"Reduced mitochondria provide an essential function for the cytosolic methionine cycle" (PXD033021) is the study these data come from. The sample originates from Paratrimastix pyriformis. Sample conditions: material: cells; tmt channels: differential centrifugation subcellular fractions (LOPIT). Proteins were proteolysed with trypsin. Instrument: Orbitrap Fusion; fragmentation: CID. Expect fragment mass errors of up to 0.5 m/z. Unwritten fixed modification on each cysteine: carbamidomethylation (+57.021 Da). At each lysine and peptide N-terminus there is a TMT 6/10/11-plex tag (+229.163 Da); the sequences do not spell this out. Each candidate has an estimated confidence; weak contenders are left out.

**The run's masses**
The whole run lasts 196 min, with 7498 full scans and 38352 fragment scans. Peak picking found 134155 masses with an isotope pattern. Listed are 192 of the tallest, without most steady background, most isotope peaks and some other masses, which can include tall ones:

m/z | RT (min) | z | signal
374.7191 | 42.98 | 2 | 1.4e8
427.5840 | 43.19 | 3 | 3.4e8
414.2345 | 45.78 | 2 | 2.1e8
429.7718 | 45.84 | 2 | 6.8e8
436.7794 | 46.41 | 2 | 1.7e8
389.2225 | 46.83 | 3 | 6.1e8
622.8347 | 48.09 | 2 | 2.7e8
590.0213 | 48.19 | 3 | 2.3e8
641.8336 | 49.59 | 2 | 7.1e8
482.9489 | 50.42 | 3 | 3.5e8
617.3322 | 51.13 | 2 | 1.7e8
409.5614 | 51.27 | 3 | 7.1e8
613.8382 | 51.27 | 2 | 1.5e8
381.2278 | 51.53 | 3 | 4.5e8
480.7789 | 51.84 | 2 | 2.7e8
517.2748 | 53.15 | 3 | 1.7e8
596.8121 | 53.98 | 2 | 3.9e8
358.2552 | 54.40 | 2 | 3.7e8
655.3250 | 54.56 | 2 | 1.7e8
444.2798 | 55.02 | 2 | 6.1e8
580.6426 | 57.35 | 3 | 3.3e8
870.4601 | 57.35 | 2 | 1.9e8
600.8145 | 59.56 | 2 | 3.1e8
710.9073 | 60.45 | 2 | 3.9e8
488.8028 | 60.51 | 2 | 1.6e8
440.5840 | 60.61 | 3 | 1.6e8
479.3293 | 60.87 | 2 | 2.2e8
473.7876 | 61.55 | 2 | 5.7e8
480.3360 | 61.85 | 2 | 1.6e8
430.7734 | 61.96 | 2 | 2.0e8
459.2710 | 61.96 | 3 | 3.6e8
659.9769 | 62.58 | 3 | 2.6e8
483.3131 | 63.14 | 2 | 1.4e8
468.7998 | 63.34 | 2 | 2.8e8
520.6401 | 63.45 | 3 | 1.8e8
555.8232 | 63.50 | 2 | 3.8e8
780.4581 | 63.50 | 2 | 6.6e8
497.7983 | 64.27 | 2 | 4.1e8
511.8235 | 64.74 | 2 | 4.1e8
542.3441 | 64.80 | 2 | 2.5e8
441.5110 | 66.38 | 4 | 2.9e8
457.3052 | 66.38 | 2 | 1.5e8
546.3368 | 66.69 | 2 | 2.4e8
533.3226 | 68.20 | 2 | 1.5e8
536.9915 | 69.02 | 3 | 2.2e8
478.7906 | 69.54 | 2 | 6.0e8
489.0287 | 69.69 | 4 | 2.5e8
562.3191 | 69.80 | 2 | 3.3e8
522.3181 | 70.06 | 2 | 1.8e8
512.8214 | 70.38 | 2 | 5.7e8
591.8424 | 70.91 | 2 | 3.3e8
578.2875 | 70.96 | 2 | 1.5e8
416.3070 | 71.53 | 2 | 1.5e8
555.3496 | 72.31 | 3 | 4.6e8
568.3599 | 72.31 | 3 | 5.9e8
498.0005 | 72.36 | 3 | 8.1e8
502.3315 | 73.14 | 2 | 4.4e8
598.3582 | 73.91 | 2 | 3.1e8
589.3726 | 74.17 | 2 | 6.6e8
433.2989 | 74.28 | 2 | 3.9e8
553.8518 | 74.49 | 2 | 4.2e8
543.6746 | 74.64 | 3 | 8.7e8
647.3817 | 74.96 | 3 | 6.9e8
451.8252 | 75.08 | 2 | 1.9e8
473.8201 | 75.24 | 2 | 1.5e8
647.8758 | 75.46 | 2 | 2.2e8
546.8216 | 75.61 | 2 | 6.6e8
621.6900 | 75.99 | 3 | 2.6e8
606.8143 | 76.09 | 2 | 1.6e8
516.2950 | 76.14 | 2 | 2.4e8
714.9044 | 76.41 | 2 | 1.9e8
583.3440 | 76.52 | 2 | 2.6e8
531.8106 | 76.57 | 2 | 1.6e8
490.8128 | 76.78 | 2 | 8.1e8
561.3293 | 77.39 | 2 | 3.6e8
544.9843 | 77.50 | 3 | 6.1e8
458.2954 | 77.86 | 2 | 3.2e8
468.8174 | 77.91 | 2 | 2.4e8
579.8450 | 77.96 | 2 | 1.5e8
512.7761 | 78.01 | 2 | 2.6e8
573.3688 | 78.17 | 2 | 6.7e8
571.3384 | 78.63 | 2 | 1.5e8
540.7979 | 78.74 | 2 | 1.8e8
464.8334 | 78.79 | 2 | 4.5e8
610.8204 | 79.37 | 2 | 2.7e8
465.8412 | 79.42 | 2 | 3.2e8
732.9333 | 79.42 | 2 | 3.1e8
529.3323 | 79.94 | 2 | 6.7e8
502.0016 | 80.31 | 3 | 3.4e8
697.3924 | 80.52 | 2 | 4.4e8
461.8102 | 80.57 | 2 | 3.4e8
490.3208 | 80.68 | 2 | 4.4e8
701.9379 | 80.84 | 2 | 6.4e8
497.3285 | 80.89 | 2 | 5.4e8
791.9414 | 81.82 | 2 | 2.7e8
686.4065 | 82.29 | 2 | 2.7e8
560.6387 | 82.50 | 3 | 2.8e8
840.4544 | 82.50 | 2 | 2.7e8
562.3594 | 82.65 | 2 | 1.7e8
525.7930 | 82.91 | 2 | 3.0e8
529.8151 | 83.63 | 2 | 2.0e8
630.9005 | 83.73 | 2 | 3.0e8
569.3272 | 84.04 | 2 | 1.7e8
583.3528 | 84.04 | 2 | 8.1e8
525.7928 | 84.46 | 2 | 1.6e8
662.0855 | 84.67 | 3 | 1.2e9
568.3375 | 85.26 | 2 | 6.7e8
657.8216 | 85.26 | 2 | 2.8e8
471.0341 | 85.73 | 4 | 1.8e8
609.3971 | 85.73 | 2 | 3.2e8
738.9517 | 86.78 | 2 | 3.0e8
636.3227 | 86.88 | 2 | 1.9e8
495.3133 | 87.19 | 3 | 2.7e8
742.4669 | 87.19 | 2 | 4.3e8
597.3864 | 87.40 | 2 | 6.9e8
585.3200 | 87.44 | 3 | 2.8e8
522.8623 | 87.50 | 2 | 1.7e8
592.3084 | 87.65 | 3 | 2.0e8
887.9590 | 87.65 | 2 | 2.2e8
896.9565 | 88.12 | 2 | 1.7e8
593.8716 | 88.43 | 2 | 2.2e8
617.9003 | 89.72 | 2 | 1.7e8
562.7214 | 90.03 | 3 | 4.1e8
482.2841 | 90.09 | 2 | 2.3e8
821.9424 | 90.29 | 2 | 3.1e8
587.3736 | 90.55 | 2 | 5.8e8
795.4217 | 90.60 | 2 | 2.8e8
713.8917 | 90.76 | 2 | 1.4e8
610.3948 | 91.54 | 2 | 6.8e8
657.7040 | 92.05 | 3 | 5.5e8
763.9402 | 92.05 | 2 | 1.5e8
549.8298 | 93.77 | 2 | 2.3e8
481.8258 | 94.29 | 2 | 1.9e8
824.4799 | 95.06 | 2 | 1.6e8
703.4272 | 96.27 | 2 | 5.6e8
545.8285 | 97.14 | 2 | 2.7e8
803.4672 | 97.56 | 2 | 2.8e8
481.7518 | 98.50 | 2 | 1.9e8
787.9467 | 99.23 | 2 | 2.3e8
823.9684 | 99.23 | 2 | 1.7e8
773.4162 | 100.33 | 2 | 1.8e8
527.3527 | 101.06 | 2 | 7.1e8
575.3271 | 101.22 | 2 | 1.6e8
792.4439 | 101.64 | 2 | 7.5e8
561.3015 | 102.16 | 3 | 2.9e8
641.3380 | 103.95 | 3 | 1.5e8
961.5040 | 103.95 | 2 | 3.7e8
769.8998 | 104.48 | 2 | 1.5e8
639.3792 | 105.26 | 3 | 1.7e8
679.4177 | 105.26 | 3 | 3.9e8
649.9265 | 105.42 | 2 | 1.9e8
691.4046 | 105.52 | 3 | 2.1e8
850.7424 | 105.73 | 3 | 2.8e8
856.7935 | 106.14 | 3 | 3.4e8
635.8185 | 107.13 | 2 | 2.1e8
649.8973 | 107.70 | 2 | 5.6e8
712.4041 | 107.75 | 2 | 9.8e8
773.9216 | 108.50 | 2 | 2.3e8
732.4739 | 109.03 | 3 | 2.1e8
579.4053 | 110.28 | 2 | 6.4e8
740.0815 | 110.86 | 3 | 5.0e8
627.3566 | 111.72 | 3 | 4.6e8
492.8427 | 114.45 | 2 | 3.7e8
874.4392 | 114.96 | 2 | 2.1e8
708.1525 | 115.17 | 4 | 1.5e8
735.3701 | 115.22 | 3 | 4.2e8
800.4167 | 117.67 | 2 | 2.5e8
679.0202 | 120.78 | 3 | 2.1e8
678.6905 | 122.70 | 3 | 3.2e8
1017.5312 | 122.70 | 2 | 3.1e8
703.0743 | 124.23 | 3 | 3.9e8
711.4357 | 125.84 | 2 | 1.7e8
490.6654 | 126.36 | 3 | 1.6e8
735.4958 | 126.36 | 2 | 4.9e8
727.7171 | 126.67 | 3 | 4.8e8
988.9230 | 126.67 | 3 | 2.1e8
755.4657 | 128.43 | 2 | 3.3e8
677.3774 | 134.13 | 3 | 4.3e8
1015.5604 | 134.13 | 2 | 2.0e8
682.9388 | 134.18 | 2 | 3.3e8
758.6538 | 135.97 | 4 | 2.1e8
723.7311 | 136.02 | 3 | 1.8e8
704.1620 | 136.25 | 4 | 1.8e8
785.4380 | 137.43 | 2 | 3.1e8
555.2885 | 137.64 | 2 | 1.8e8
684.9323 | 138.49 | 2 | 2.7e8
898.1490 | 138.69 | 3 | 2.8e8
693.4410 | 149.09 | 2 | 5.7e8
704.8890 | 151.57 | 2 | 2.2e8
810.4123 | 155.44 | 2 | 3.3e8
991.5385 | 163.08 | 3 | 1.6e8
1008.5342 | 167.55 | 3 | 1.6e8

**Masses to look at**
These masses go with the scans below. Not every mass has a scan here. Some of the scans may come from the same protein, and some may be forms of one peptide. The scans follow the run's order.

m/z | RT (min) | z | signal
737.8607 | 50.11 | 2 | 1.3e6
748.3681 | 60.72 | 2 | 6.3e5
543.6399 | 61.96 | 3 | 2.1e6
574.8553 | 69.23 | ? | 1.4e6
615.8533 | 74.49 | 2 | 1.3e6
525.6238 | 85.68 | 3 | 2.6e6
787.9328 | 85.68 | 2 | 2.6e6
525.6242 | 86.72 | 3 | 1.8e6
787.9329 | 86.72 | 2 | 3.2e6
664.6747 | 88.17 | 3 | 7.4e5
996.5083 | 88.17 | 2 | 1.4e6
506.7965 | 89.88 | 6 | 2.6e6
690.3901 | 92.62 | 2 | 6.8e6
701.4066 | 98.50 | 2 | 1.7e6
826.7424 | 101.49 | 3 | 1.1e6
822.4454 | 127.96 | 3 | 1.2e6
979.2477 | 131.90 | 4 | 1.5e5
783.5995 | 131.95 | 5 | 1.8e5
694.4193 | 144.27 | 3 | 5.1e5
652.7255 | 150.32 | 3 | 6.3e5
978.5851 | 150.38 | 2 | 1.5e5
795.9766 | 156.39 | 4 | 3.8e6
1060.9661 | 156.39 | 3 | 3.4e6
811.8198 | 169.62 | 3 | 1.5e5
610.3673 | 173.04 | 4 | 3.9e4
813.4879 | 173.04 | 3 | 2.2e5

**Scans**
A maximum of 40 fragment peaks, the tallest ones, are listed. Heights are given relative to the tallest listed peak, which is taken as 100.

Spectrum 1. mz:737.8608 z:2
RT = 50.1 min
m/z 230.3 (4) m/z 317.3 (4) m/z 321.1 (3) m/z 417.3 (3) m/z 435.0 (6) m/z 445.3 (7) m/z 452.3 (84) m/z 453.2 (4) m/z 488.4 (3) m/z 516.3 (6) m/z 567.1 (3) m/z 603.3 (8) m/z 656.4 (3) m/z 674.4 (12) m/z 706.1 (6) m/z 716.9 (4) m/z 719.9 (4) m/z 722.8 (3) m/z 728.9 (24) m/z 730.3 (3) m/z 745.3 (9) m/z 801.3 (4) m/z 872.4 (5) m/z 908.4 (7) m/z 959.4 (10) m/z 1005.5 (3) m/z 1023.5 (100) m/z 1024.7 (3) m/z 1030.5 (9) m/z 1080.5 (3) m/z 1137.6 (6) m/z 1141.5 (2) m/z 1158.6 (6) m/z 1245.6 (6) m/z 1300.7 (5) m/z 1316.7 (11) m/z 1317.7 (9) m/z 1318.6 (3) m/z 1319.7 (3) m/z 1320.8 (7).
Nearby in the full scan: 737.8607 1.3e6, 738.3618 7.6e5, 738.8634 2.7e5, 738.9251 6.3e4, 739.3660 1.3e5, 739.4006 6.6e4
Proposed peptide: SQASAAYDGGYR (99%)
Source protein: Uncharacterized protein (PAPYR_165, A0ABQ8UV15)
Peak annotations:
m/z 1023.5: b8
m/z 452.3: y4
m/z 728.9: precursor-H2O++
m/z 674.4: b5
m/z 959.4: y9
m/z 745.3: b6
m/z 1030.5: y10
m/z 603.3: b4
m/z 445.3: b2
m/z 908.4: b7
m/z 516.3: b3
m/z 1137.6: b10
m/z 1158.6: y11
m/z 1300.7: b11
m/z 872.4: y8
m/z 317.3: b1
m/z 801.3: y7
m/z 453.2: y4 isotope
m/z 1080.5: b9
m/z 488.4: a3
m/z 730.3: y6
m/z 656.4: b5-H2O
m/z 1024.7: b8 isotope
m/z 321.1: y2-NH3
m/z 417.3: a2
m/z 1005.5: b8-H2O
m/z 1141.5: y11-NH3

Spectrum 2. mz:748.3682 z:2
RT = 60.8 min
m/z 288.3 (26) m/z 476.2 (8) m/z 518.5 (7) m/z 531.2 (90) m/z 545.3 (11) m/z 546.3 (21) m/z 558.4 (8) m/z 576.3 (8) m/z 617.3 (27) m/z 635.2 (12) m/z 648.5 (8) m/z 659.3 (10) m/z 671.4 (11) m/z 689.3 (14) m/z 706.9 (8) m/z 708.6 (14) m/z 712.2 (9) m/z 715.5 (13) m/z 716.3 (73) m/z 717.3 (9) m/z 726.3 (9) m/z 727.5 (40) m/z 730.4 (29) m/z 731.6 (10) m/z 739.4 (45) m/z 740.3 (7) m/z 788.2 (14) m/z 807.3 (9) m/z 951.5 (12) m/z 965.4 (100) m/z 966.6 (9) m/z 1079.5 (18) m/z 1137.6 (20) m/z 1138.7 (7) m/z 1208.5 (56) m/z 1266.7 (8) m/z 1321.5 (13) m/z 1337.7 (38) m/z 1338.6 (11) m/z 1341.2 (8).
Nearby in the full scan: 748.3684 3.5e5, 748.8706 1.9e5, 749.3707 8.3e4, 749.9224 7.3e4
Proposed peptide: not identified

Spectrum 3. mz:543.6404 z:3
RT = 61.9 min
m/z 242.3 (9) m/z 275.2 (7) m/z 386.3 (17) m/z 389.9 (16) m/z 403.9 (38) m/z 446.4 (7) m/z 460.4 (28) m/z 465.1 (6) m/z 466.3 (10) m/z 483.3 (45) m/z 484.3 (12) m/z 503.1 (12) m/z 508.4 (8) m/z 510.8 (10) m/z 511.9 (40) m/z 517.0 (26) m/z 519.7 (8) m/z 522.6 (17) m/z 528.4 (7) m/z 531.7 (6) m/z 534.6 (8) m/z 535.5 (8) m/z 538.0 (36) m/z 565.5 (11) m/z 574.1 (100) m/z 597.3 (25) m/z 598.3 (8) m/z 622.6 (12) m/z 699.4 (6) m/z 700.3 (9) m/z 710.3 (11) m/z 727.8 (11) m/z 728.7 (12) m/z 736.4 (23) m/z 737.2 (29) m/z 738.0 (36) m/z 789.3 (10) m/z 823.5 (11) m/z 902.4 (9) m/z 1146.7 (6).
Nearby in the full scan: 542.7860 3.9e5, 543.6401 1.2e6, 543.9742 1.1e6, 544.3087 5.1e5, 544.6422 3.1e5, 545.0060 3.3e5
Proposed peptide: YRQELINPPGGR (99%)
Source protein: Developmentally-regulated G-protein 3 (PAPYR_10559, A0ABQ8U8H5)
Peak annotations:
m/z 574.1: b7++
m/z 483.3: y5
m/z 403.9: b4++
m/z 460.4: b5++
m/z 517.0: b6++
m/z 597.3: y6
m/z 386.3: y4
m/z 622.6: b8++
m/z 484.3: y5 isotope
m/z 823.5: y8
m/z 710.3: y7
m/z 727.8: b11++
m/z 466.3: y5-NH3
m/z 789.3: b4-NH3
m/z 242.3: y5++
m/z 598.3: y6 isotope
m/z 275.2: b2++
m/z 531.7: y10-H2O++
m/z 1146.7: b7
m/z 699.4: b10++
m/z 465.1: y5-H2O

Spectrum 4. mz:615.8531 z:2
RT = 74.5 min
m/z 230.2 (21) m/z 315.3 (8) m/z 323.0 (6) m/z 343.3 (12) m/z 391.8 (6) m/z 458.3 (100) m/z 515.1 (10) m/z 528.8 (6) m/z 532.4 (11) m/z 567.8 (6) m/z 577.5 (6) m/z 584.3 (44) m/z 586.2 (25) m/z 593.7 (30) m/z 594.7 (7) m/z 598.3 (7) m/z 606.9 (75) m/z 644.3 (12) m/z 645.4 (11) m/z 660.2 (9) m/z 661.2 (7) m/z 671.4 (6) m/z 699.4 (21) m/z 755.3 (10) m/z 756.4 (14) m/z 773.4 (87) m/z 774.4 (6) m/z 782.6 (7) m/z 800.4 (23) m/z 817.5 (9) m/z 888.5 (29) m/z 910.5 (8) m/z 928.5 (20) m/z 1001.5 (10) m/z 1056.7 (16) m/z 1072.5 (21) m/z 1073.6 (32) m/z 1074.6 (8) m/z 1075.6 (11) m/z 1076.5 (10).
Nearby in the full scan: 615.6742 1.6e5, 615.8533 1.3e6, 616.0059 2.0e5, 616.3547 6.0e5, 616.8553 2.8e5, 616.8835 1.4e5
Proposed peptide: LDQLTQQR (98%)
Source protein: Nuclear pore complex protein (PAPYR_4394, A0ABQ8UPK1)
Peak annotations:
m/z 458.3: b2
m/z 773.4: y6
m/z 606.9: precursor-H2O++
m/z 888.5: y7
m/z 586.2: b3
m/z 800.4: b5
m/z 699.4: b4
m/z 928.5: b6
m/z 1056.7: b7
m/z 756.4: y6-NH3
m/z 343.3: b1
m/z 532.4: y4
m/z 645.4: y5
m/z 755.3: y6-H2O
m/z 315.3: a1
m/z 910.5: b6-H2O
m/z 782.6: b5-H2O
m/z 671.4: a4
m/z 774.4: y6 isotope

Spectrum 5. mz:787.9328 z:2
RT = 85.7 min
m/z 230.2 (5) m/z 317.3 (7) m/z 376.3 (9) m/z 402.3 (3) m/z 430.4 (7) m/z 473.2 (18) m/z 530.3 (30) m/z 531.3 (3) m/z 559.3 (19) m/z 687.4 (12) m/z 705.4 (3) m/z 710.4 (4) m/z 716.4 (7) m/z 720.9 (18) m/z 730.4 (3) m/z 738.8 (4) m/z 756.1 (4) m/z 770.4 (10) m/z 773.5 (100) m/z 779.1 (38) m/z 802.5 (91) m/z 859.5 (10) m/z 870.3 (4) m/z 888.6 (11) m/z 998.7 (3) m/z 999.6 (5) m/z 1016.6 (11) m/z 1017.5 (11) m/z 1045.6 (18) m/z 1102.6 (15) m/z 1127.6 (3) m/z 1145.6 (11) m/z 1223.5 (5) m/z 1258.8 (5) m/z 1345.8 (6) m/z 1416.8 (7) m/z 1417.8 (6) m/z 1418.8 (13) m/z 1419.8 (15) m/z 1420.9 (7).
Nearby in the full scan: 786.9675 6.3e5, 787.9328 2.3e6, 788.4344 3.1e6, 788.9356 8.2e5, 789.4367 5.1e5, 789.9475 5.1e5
Proposed peptide: SIEQN[+0.9840]GWGPK (99%)
Source protein: Threonine synthase (PAPYR_2661, A0ABQ8UNS8)
Peak annotations:
m/z 773.5: y5
m/z 802.5: b5
m/z 779.1: precursor-H2O++
m/z 530.3: y3
m/z 559.3: b3
m/z 1045.6: b7
m/z 473.2: y2
m/z 1102.6: b8
m/z 687.4: b4
m/z 888.6: y6
m/z 1017.5: a7
m/z 1016.6: y7
m/z 1145.6: y8
m/z 859.5: b6
m/z 376.3: y1
m/z 430.4: b2
m/z 317.3: b1
m/z 716.4: y4
m/z 1258.8: y9
m/z 999.6: y7-NH3
m/z 402.3: a2
m/z 1127.6: y8-H2O

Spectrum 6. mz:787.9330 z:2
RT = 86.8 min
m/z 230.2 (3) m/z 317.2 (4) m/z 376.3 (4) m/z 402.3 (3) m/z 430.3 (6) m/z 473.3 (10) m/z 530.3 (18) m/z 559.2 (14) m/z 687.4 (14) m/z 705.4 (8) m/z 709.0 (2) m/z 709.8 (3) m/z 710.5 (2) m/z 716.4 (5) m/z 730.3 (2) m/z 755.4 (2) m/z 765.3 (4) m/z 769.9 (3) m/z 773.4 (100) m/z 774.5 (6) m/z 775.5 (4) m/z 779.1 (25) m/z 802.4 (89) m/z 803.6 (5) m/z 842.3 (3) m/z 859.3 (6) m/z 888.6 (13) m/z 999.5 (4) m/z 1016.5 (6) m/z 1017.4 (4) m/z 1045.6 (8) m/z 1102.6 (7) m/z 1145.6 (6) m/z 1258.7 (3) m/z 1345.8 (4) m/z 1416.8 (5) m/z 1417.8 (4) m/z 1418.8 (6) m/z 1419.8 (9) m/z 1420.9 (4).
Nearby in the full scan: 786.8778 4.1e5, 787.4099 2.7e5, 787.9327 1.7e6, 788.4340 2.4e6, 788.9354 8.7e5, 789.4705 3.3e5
Same precursor as scan 5. Shared peaks include scan 5's y2, y3, y4, y5, y6, y7, y8 and y9.
Proposed peptide: SIEQN[+0.9840]GWGPK (99%)
Source protein: Threonine synthase (PAPYR_2661, A0ABQ8UNS8)
Peak annotations:
m/z 773.4: y5
m/z 802.4: b5
m/z 779.1: precursor-H2O++
m/z 530.3: y3
m/z 687.4: b4
m/z 559.2: b3
m/z 888.6: y6
m/z 473.3: y2
m/z 1045.6: b7
m/z 1102.6: b8
m/z 859.3: b6
m/z 1016.5: y7
m/z 430.3: b2
m/z 1145.6: y8
m/z 716.4: y4
m/z 317.2: b1
m/z 376.3: y1
m/z 999.5: y7-NH3
m/z 1017.4: y7 isotope
m/z 402.3: a2
m/z 842.3: b6-NH3
m/z 1258.7: y9
m/z 755.4: y5-H2O

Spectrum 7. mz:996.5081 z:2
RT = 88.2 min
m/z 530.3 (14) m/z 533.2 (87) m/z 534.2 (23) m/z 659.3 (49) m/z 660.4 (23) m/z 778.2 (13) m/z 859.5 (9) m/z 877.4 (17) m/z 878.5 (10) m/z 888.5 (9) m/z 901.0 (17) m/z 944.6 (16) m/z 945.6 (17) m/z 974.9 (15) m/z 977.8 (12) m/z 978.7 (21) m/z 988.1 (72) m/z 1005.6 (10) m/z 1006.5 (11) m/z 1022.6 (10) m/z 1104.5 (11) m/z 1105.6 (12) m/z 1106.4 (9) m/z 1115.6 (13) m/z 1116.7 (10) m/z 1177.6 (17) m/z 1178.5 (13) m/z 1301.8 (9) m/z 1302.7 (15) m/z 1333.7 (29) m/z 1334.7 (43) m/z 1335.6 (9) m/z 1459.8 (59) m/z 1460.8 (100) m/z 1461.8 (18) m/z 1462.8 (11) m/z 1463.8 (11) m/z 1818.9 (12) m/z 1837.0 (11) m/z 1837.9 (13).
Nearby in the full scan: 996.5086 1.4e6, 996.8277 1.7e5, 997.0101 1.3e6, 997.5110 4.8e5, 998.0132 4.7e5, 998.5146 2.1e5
Proposed peptide: STN[+0.9840]GTSVQVNDEEILR (98%)
Source protein: Threonine synthase (PAPYR_2661, A0ABQ8UNS8)
Peak annotations:
m/z 533.2: b3
m/z 1459.8: y13
m/z 659.3: y5
m/z 1333.7: b11
m/z 534.2: b3 isotope
m/z 660.4: y5 isotope
m/z 877.4: b7
m/z 530.3: y4
m/z 778.2: b6
m/z 1115.6: y9
m/z 1104.5: b9
m/z 878.5: b7 isotope
m/z 1005.6: b8
m/z 1116.7: y9 isotope
m/z 859.5: b7-H2O
m/z 888.5: y7
m/z 1301.8: y11

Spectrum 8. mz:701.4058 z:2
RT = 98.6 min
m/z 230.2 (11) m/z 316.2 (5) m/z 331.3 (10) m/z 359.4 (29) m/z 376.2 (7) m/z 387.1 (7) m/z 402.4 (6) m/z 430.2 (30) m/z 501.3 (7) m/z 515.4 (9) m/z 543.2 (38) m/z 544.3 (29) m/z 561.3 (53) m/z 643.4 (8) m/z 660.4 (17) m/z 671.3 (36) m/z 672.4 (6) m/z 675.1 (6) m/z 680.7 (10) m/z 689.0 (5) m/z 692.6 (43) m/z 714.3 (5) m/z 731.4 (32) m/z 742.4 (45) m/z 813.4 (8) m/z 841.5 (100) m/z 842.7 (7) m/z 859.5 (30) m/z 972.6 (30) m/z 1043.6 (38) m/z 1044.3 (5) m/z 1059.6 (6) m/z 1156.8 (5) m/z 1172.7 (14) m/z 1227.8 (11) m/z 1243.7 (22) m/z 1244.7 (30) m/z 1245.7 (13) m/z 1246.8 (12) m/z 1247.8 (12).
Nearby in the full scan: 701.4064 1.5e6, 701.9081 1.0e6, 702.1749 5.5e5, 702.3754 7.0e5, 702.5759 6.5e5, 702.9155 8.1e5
Proposed peptide: EALQAVPAFAR (99%)
Source protein: Nuclear pore complex protein (PAPYR_4394, A0ABQ8UPK1)
Peak annotations:
m/z 841.5: b6
m/z 561.3: y5
m/z 742.4: b5
m/z 692.6: precursor-H2O++
m/z 543.2: b3
m/z 1043.6: y10
m/z 671.3: b4
m/z 731.4: y7
m/z 859.5: y8
m/z 430.2: b2
m/z 972.6: y9
m/z 660.4: y6
m/z 1227.8: b10
m/z 331.3: a1
m/z 515.4: a3
m/z 643.4: a4
m/z 376.2: y3-NH3
m/z 672.4: b4 isotope
m/z 402.4: a2
m/z 1156.8: b9

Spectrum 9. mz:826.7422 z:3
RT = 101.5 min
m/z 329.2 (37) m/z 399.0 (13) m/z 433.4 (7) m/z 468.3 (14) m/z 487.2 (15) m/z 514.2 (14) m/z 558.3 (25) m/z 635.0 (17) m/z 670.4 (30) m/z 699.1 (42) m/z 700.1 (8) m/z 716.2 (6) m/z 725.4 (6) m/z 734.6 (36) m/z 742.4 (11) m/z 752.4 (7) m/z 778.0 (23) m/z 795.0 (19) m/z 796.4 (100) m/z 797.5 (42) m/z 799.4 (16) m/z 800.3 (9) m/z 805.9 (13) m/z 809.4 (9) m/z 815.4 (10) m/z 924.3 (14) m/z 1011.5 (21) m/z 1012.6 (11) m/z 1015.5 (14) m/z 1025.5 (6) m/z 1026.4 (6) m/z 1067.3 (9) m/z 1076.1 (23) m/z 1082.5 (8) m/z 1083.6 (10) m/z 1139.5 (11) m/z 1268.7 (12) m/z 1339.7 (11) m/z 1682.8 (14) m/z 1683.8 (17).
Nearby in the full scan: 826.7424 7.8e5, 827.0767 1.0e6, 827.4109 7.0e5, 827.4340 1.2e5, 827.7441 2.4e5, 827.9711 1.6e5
Proposed peptide: WAAPSPDAGWAGASQPGQGQPGR (99%)
Source protein: Nuclear pore complex protein (PAPYR_4394, A0ABQ8UPK1)
Peak annotations:
m/z 796.4: y8
m/z 797.5: y8 isotope
m/z 329.2: y3
m/z 734.6: b13++
m/z 670.4: b11++
m/z 558.3: b3
m/z 778.0: b14++
m/z 1011.5: y10
m/z 635.0: b10++
m/z 1683.8: b15 isotope
m/z 487.2: b2
m/z 514.2: y5
m/z 1682.8: b15
m/z 924.3: y9
m/z 399.0: y8++
m/z 1268.7: b10
m/z 1339.7: b11
m/z 742.4: b5
m/z 1139.5: y12
m/z 1012.6: y10 isotope
m/z 1025.5: b8

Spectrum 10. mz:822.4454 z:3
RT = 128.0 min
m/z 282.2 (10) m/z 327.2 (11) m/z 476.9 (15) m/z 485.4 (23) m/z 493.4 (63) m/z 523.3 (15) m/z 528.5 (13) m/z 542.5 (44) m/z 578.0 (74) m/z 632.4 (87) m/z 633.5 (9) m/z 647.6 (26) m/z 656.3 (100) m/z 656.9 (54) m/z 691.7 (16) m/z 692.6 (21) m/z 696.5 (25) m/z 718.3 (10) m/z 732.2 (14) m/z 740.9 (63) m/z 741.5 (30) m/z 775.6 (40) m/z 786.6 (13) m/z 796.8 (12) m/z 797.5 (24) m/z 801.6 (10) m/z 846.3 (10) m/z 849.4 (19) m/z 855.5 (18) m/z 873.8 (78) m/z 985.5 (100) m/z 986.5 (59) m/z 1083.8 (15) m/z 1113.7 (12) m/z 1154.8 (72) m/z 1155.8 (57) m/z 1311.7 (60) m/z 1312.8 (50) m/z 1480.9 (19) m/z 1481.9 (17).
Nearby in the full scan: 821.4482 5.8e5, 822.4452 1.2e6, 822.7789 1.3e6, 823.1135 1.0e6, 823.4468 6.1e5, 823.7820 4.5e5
Proposed peptide: AALFPGSPLAPTGAPLGGGCTPAR (90%)
Source protein: Nuclear pore complex protein (PAPYR_4394, A0ABQ8UPK1)
Peak annotations:
m/z 985.5: y10
m/z 656.3: y14++
m/z 632.4: b4
m/z 578.0: b10++
m/z 1154.8: b10
m/z 493.4: y10++
m/z 740.9: b14++
m/z 1311.7: y14
m/z 986.5: y10 isotope
m/z 1155.8: b10 isotope
m/z 1312.8: y14 isotope
m/z 542.5: b9++
m/z 775.6: y8
m/z 647.6: y14-H2O++
m/z 696.5: b13-H2O++
m/z 485.4: b3
m/z 1480.9: b14
m/z 855.5: b7-H2O
m/z 1481.9: b14 isotope
m/z 1083.8: b9
m/z 732.2: b14-H2O++
m/z 786.6: b6
m/z 796.8: y17++
m/z 1113.7: y12
m/z 718.3: y7
m/z 846.3: b16++
m/z 633.5: b4 isotope

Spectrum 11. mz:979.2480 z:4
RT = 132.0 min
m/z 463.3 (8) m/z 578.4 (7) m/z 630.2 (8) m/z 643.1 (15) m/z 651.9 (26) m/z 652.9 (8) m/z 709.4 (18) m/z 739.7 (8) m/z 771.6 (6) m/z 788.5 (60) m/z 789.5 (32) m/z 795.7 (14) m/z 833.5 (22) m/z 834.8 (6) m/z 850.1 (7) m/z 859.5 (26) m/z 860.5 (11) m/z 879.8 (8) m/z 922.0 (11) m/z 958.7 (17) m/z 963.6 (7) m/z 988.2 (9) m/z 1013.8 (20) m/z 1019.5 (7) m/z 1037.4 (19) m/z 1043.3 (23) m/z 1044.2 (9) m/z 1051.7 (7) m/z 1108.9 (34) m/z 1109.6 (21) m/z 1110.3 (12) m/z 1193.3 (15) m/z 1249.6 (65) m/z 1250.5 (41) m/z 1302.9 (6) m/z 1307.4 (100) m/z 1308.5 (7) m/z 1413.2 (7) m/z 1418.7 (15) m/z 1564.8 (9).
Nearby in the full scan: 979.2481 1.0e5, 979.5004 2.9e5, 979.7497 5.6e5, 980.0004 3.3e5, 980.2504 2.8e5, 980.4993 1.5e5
Proposed peptide: LLGAQAEGSNYVHLCMQNPAIDPNTMAPIDSK (90%)
Source protein: Threonine synthase (PAPYR_2661, A0ABQ8UNS8)
Peak annotations:
m/z 1249.6: b21++
m/z 788.5: y5
m/z 1108.9: b18++
m/z 789.5: y5 isotope
m/z 859.5: y6
m/z 651.9: y10++
m/z 709.4: y11++
m/z 860.5: y6 isotope
m/z 922.0: b15++
m/z 463.3: y2
m/z 1051.7: b17++
m/z 578.4: y3
m/z 850.1: y14++
m/z 1302.9: y10

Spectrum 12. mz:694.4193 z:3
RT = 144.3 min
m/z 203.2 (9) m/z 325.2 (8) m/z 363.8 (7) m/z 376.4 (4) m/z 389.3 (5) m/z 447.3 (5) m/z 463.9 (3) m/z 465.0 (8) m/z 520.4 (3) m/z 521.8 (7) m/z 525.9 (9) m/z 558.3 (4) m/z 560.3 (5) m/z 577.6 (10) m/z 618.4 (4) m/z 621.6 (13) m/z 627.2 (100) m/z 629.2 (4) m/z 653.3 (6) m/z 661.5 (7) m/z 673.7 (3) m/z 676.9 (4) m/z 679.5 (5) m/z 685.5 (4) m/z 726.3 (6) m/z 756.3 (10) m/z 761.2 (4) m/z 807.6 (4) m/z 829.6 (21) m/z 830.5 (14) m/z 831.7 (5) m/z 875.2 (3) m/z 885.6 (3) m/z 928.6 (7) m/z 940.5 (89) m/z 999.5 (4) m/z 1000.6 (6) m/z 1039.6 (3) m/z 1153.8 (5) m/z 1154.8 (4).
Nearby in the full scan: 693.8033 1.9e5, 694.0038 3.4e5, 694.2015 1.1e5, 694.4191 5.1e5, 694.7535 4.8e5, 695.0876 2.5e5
Proposed peptide: YLPLLPINPAAEKPS (90%)
Source protein: Threonine synthase (PAPYR_2661, A0ABQ8UNS8)
Peak annotations:
m/z 627.2: y10++
m/z 940.5: b13++
m/z 829.6: b5
m/z 830.5: b5 isotope
m/z 577.6: b8++
m/z 203.2: y2
m/z 465.0: y7++
m/z 521.8: y8++
m/z 928.6: y7
m/z 661.5: b10++
m/z 1153.8: b8
m/z 1154.8: b8 isotope
m/z 520.4: b7++
m/z 1039.6: b7

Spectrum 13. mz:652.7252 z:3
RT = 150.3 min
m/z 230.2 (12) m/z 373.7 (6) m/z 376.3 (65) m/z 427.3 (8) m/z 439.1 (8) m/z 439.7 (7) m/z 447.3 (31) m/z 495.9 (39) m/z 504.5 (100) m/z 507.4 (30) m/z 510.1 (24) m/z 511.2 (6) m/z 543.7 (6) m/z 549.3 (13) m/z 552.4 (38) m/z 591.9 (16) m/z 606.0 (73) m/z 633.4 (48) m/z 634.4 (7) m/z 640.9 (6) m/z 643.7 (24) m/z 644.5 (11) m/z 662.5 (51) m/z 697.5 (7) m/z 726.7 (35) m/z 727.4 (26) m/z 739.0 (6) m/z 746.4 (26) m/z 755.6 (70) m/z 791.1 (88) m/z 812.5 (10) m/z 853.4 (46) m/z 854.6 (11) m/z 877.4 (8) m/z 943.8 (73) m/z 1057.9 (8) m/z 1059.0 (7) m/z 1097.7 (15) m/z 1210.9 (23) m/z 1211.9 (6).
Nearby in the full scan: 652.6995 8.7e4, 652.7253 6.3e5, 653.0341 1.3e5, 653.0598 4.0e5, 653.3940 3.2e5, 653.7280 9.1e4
Proposed peptide: IQLLDMPGIIEGAK (99%)
Source protein: Developmentally-regulated G-protein 3 (PAPYR_10559, A0ABQ8U8H5)
Peak annotations:
m/z 504.5: y3
m/z 791.1: b13++
m/z 606.0: b9++
m/z 943.8: b6
m/z 755.6: b12++
m/z 376.3: y1
m/z 662.5: b10++
m/z 633.4: y4
m/z 726.7: b11++
m/z 447.3: y2
m/z 507.4: y8++
m/z 746.4: y5
m/z 1210.9: b9
m/z 1097.7: b8
m/z 549.3: b8++
m/z 812.5: b5
m/z 634.4: y4 isotope
m/z 697.5: b4
m/z 373.7: y5++
m/z 1211.9: b9 isotope

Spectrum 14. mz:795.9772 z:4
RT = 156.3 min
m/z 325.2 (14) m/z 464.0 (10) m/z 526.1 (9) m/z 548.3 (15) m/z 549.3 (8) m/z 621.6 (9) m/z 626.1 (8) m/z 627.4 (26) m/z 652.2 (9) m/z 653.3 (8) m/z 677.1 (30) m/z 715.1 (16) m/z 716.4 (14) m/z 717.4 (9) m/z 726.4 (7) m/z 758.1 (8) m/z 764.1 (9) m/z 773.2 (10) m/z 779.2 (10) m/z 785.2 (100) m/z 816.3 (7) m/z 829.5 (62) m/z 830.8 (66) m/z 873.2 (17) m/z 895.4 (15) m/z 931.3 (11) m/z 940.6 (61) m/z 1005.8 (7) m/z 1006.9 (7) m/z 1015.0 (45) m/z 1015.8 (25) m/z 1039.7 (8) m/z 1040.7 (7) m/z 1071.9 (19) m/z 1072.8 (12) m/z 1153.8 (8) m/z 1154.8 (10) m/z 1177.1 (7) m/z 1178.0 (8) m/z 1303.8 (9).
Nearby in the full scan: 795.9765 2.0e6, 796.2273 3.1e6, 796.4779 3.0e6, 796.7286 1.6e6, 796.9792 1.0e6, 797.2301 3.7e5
Against scan 12, this peptide measures about 1099.64 Da heavier. Recurring here: that scan's b5, b7 and b8. Shifted by that mass, divided by the ion's charge: scan 12's y7++ to 1015.0 (y17++ here), y8++ to 1071.9 (y18++ here), y10++ to 1177.1 (y20++ here).
Proposed peptide: YLPLLPINPAAEKPSLLVGSTPLYR (90%)
Source protein: Threonine synthase (PAPYR_2661, A0ABQ8UNS8)
Peak annotations:
m/z 785.2: y20+++
m/z 830.8: y13++
m/z 829.5: b5
m/z 1015.0: y17++
m/z 677.1: y17+++
m/z 1071.9: y18++
m/z 715.1: y18+++
m/z 548.3: y4
m/z 895.4: y14++
m/z 716.4: b4
m/z 325.2: y5++
m/z 931.3: b13-H2O++
m/z 464.0: b6++
m/z 1303.8: b10-H2O
m/z 652.2: y12++
m/z 626.1: b9++
m/z 1039.7: b7
m/z 1153.8: b8
m/z 1177.1: y20++

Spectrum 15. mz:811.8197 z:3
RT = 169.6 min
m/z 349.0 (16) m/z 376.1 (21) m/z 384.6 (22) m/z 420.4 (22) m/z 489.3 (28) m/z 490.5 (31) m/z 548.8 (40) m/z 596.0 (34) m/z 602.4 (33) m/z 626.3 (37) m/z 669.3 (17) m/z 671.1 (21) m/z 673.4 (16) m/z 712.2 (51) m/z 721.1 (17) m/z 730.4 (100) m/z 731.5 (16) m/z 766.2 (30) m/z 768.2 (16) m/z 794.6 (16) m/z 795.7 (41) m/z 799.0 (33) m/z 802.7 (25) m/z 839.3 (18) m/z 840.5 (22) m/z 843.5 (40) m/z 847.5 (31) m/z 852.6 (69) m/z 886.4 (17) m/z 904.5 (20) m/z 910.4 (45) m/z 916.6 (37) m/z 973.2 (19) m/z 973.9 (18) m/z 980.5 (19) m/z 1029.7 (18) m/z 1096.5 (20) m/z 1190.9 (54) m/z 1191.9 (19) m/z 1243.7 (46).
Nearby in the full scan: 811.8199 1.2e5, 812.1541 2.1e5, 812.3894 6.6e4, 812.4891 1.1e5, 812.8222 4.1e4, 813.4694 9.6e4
Proposed peptide: APLDAAAAWFPLHLGALLK (99%)
Source protein: Nuclear pore complex protein (PAPYR_4394, A0ABQ8UPK1)
Peak annotations:
m/z 730.4: y5
m/z 852.6: b14++
m/z 1243.7: b10
m/z 910.4: b8
m/z 795.7: b13++
m/z 548.8: b9++
m/z 843.5: y6
m/z 626.3: b4
m/z 916.6: b16++
m/z 596.0: y9++
m/z 602.4: y3
m/z 489.3: y2
m/z 420.4: b7++
m/z 376.1: y1
m/z 671.1: b11++
m/z 1096.5: b9
m/z 904.5: y15++
m/z 973.2: b17++
m/z 980.5: y7
m/z 1029.7: b18++
m/z 839.3: b7
m/z 669.3: y10++ or a5
m/z 673.4: y4
m/z 731.5: y5 isotope

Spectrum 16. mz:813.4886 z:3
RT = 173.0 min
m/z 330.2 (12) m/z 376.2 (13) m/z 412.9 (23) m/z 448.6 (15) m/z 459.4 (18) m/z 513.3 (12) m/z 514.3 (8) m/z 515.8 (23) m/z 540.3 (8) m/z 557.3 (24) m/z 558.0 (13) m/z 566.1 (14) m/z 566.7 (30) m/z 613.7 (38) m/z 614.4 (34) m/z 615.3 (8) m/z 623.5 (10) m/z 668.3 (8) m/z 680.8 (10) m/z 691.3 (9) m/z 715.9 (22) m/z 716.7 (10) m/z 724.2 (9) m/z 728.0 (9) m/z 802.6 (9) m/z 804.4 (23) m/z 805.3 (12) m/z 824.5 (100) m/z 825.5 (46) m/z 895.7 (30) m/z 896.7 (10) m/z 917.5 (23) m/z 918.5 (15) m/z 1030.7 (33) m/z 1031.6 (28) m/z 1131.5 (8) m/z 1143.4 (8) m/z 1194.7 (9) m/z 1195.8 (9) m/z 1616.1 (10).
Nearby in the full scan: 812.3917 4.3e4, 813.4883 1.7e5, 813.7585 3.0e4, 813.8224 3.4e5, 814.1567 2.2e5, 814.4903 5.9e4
Proposed peptide: TCSLILITLDALAPLTHK (99%)
Source protein: Developmentally-regulated G-protein 3 (PAPYR_10559, A0ABQ8U8H5)
Peak annotations:
m/z 824.5: y5
m/z 825.5: y5 isotope
m/z 613.7: b9-H2O++
m/z 614.4: y3
m/z 1030.7: b7
m/z 895.7: y6
m/z 515.8: b7++
m/z 917.5: b6
m/z 804.4: b5
m/z 412.9: y5++
m/z 715.9: b11++
m/z 459.4: b6++
m/z 918.5: b6 isotope
m/z 376.2: y1
m/z 805.3: b5 isotope
m/z 513.3: y2
m/z 896.7: y6 isotope
m/z 680.8: b10++
m/z 691.3: b4
m/z 1194.7: y9
m/z 1131.5: b8
m/z 615.3: y3 isotope

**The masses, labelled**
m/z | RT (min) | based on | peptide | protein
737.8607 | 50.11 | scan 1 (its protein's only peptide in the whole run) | SQASAAYDGGYR | Uncharacterized protein (A0ABQ8UV15) (rests on one peptide)
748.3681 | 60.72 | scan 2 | unlabelled | -
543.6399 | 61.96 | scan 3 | YRQELINPPGGR | Developmentally-regulated G-protein 3 (A0ABQ8U8H5)
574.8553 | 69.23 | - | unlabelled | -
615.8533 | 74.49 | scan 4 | LDQLTQQR | Nuclear pore complex protein (A0ABQ8UPK1)
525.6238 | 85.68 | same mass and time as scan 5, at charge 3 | SIEQN[+0.9840]GWGPK | Threonine synthase (A0ABQ8UNS8)
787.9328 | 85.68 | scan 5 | SIEQN[+0.9840]GWGPK | Threonine synthase (A0ABQ8UNS8)
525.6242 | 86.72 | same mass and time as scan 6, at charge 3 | SIEQN[+0.9840]GWGPK | Threonine synthase (A0ABQ8UNS8)
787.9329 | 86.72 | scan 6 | SIEQN[+0.9840]GWGPK | Threonine synthase (A0ABQ8UNS8)
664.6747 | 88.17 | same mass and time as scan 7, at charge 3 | STN[+0.9840]GTSVQVNDEEILR | Threonine synthase (A0ABQ8UNS8)
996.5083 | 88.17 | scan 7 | STN[+0.9840]GTSVQVNDEEILR | Threonine synthase (A0ABQ8UNS8)
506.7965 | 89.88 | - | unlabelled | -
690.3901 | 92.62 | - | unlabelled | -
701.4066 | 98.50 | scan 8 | EALQAVPAFAR | Nuclear pore complex protein (A0ABQ8UPK1)
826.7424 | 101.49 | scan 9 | WAAPSPDAGWAGASQPGQGQPGR | Nuclear pore complex protein (A0ABQ8UPK1)
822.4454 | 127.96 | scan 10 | AALFPGSPLAPTGAPLGGGCTPAR | Nuclear pore complex protein (A0ABQ8UPK1)
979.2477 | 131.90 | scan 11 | LLGAQAEGSNYVHLCMQNPAIDPNTMAPIDSK | Threonine synthase (A0ABQ8UNS8)
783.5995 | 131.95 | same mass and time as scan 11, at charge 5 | LLGAQAEGSNYVHLCMQNPAIDPNTMAPIDSK | Threonine synthase (A0ABQ8UNS8)
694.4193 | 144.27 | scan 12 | YLPLLPINPAAEKPS | Threonine synthase (A0ABQ8UNS8)
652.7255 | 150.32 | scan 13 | IQLLDMPGIIEGAK | Developmentally-regulated G-protein 3 (A0ABQ8U8H5)
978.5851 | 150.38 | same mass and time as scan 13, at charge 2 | IQLLDMPGIIEGAK | Developmentally-regulated G-protein 3 (A0ABQ8U8H5)
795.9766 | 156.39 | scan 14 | YLPLLPINPAAEKPSLLVGSTPLYR | Threonine synthase (A0ABQ8UNS8)
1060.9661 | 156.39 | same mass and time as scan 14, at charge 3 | YLPLLPINPAAEKPSLLVGSTPLYR | Threonine synthase (A0ABQ8UNS8)
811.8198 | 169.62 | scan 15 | APLDAAAAWFPLHLGALLK | Nuclear pore complex protein (A0ABQ8UPK1)
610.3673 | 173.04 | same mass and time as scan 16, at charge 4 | TCSLILITLDALAPLTHK | Developmentally-regulated G-protein 3 (A0ABQ8U8H5)
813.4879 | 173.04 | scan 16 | TCSLILITLDALAPLTHK | Developmentally-regulated G-protein 3 (A0ABQ8U8H5)

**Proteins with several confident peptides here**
- Scans 3, 13 and 16: 3 peptides of Developmentally-regulated G-protein 3 (PAPYR_10559, A0ABQ8U8H5). These scans cover residues 37-48, 114-127 and 142-159 of its 369 residues.
- Scans 4, 8, 9, 10 and 15: 5 peptides of Nuclear pore complex protein (PAPYR_4394, A0ABQ8UPK1). These scans cover residues 446-464, 1398-1405, 1686-1709, 2050-2060 and 2652-2674 of its 3324 residues.
- Scans 5, 6, 7, 11, 12 and 14: 5 peptides of Threonine synthase (PAPYR_2661, A0ABQ8UNS8). These scans cover residues 43-52, 59-83, 280-311 and 334-349 of its 444 residues.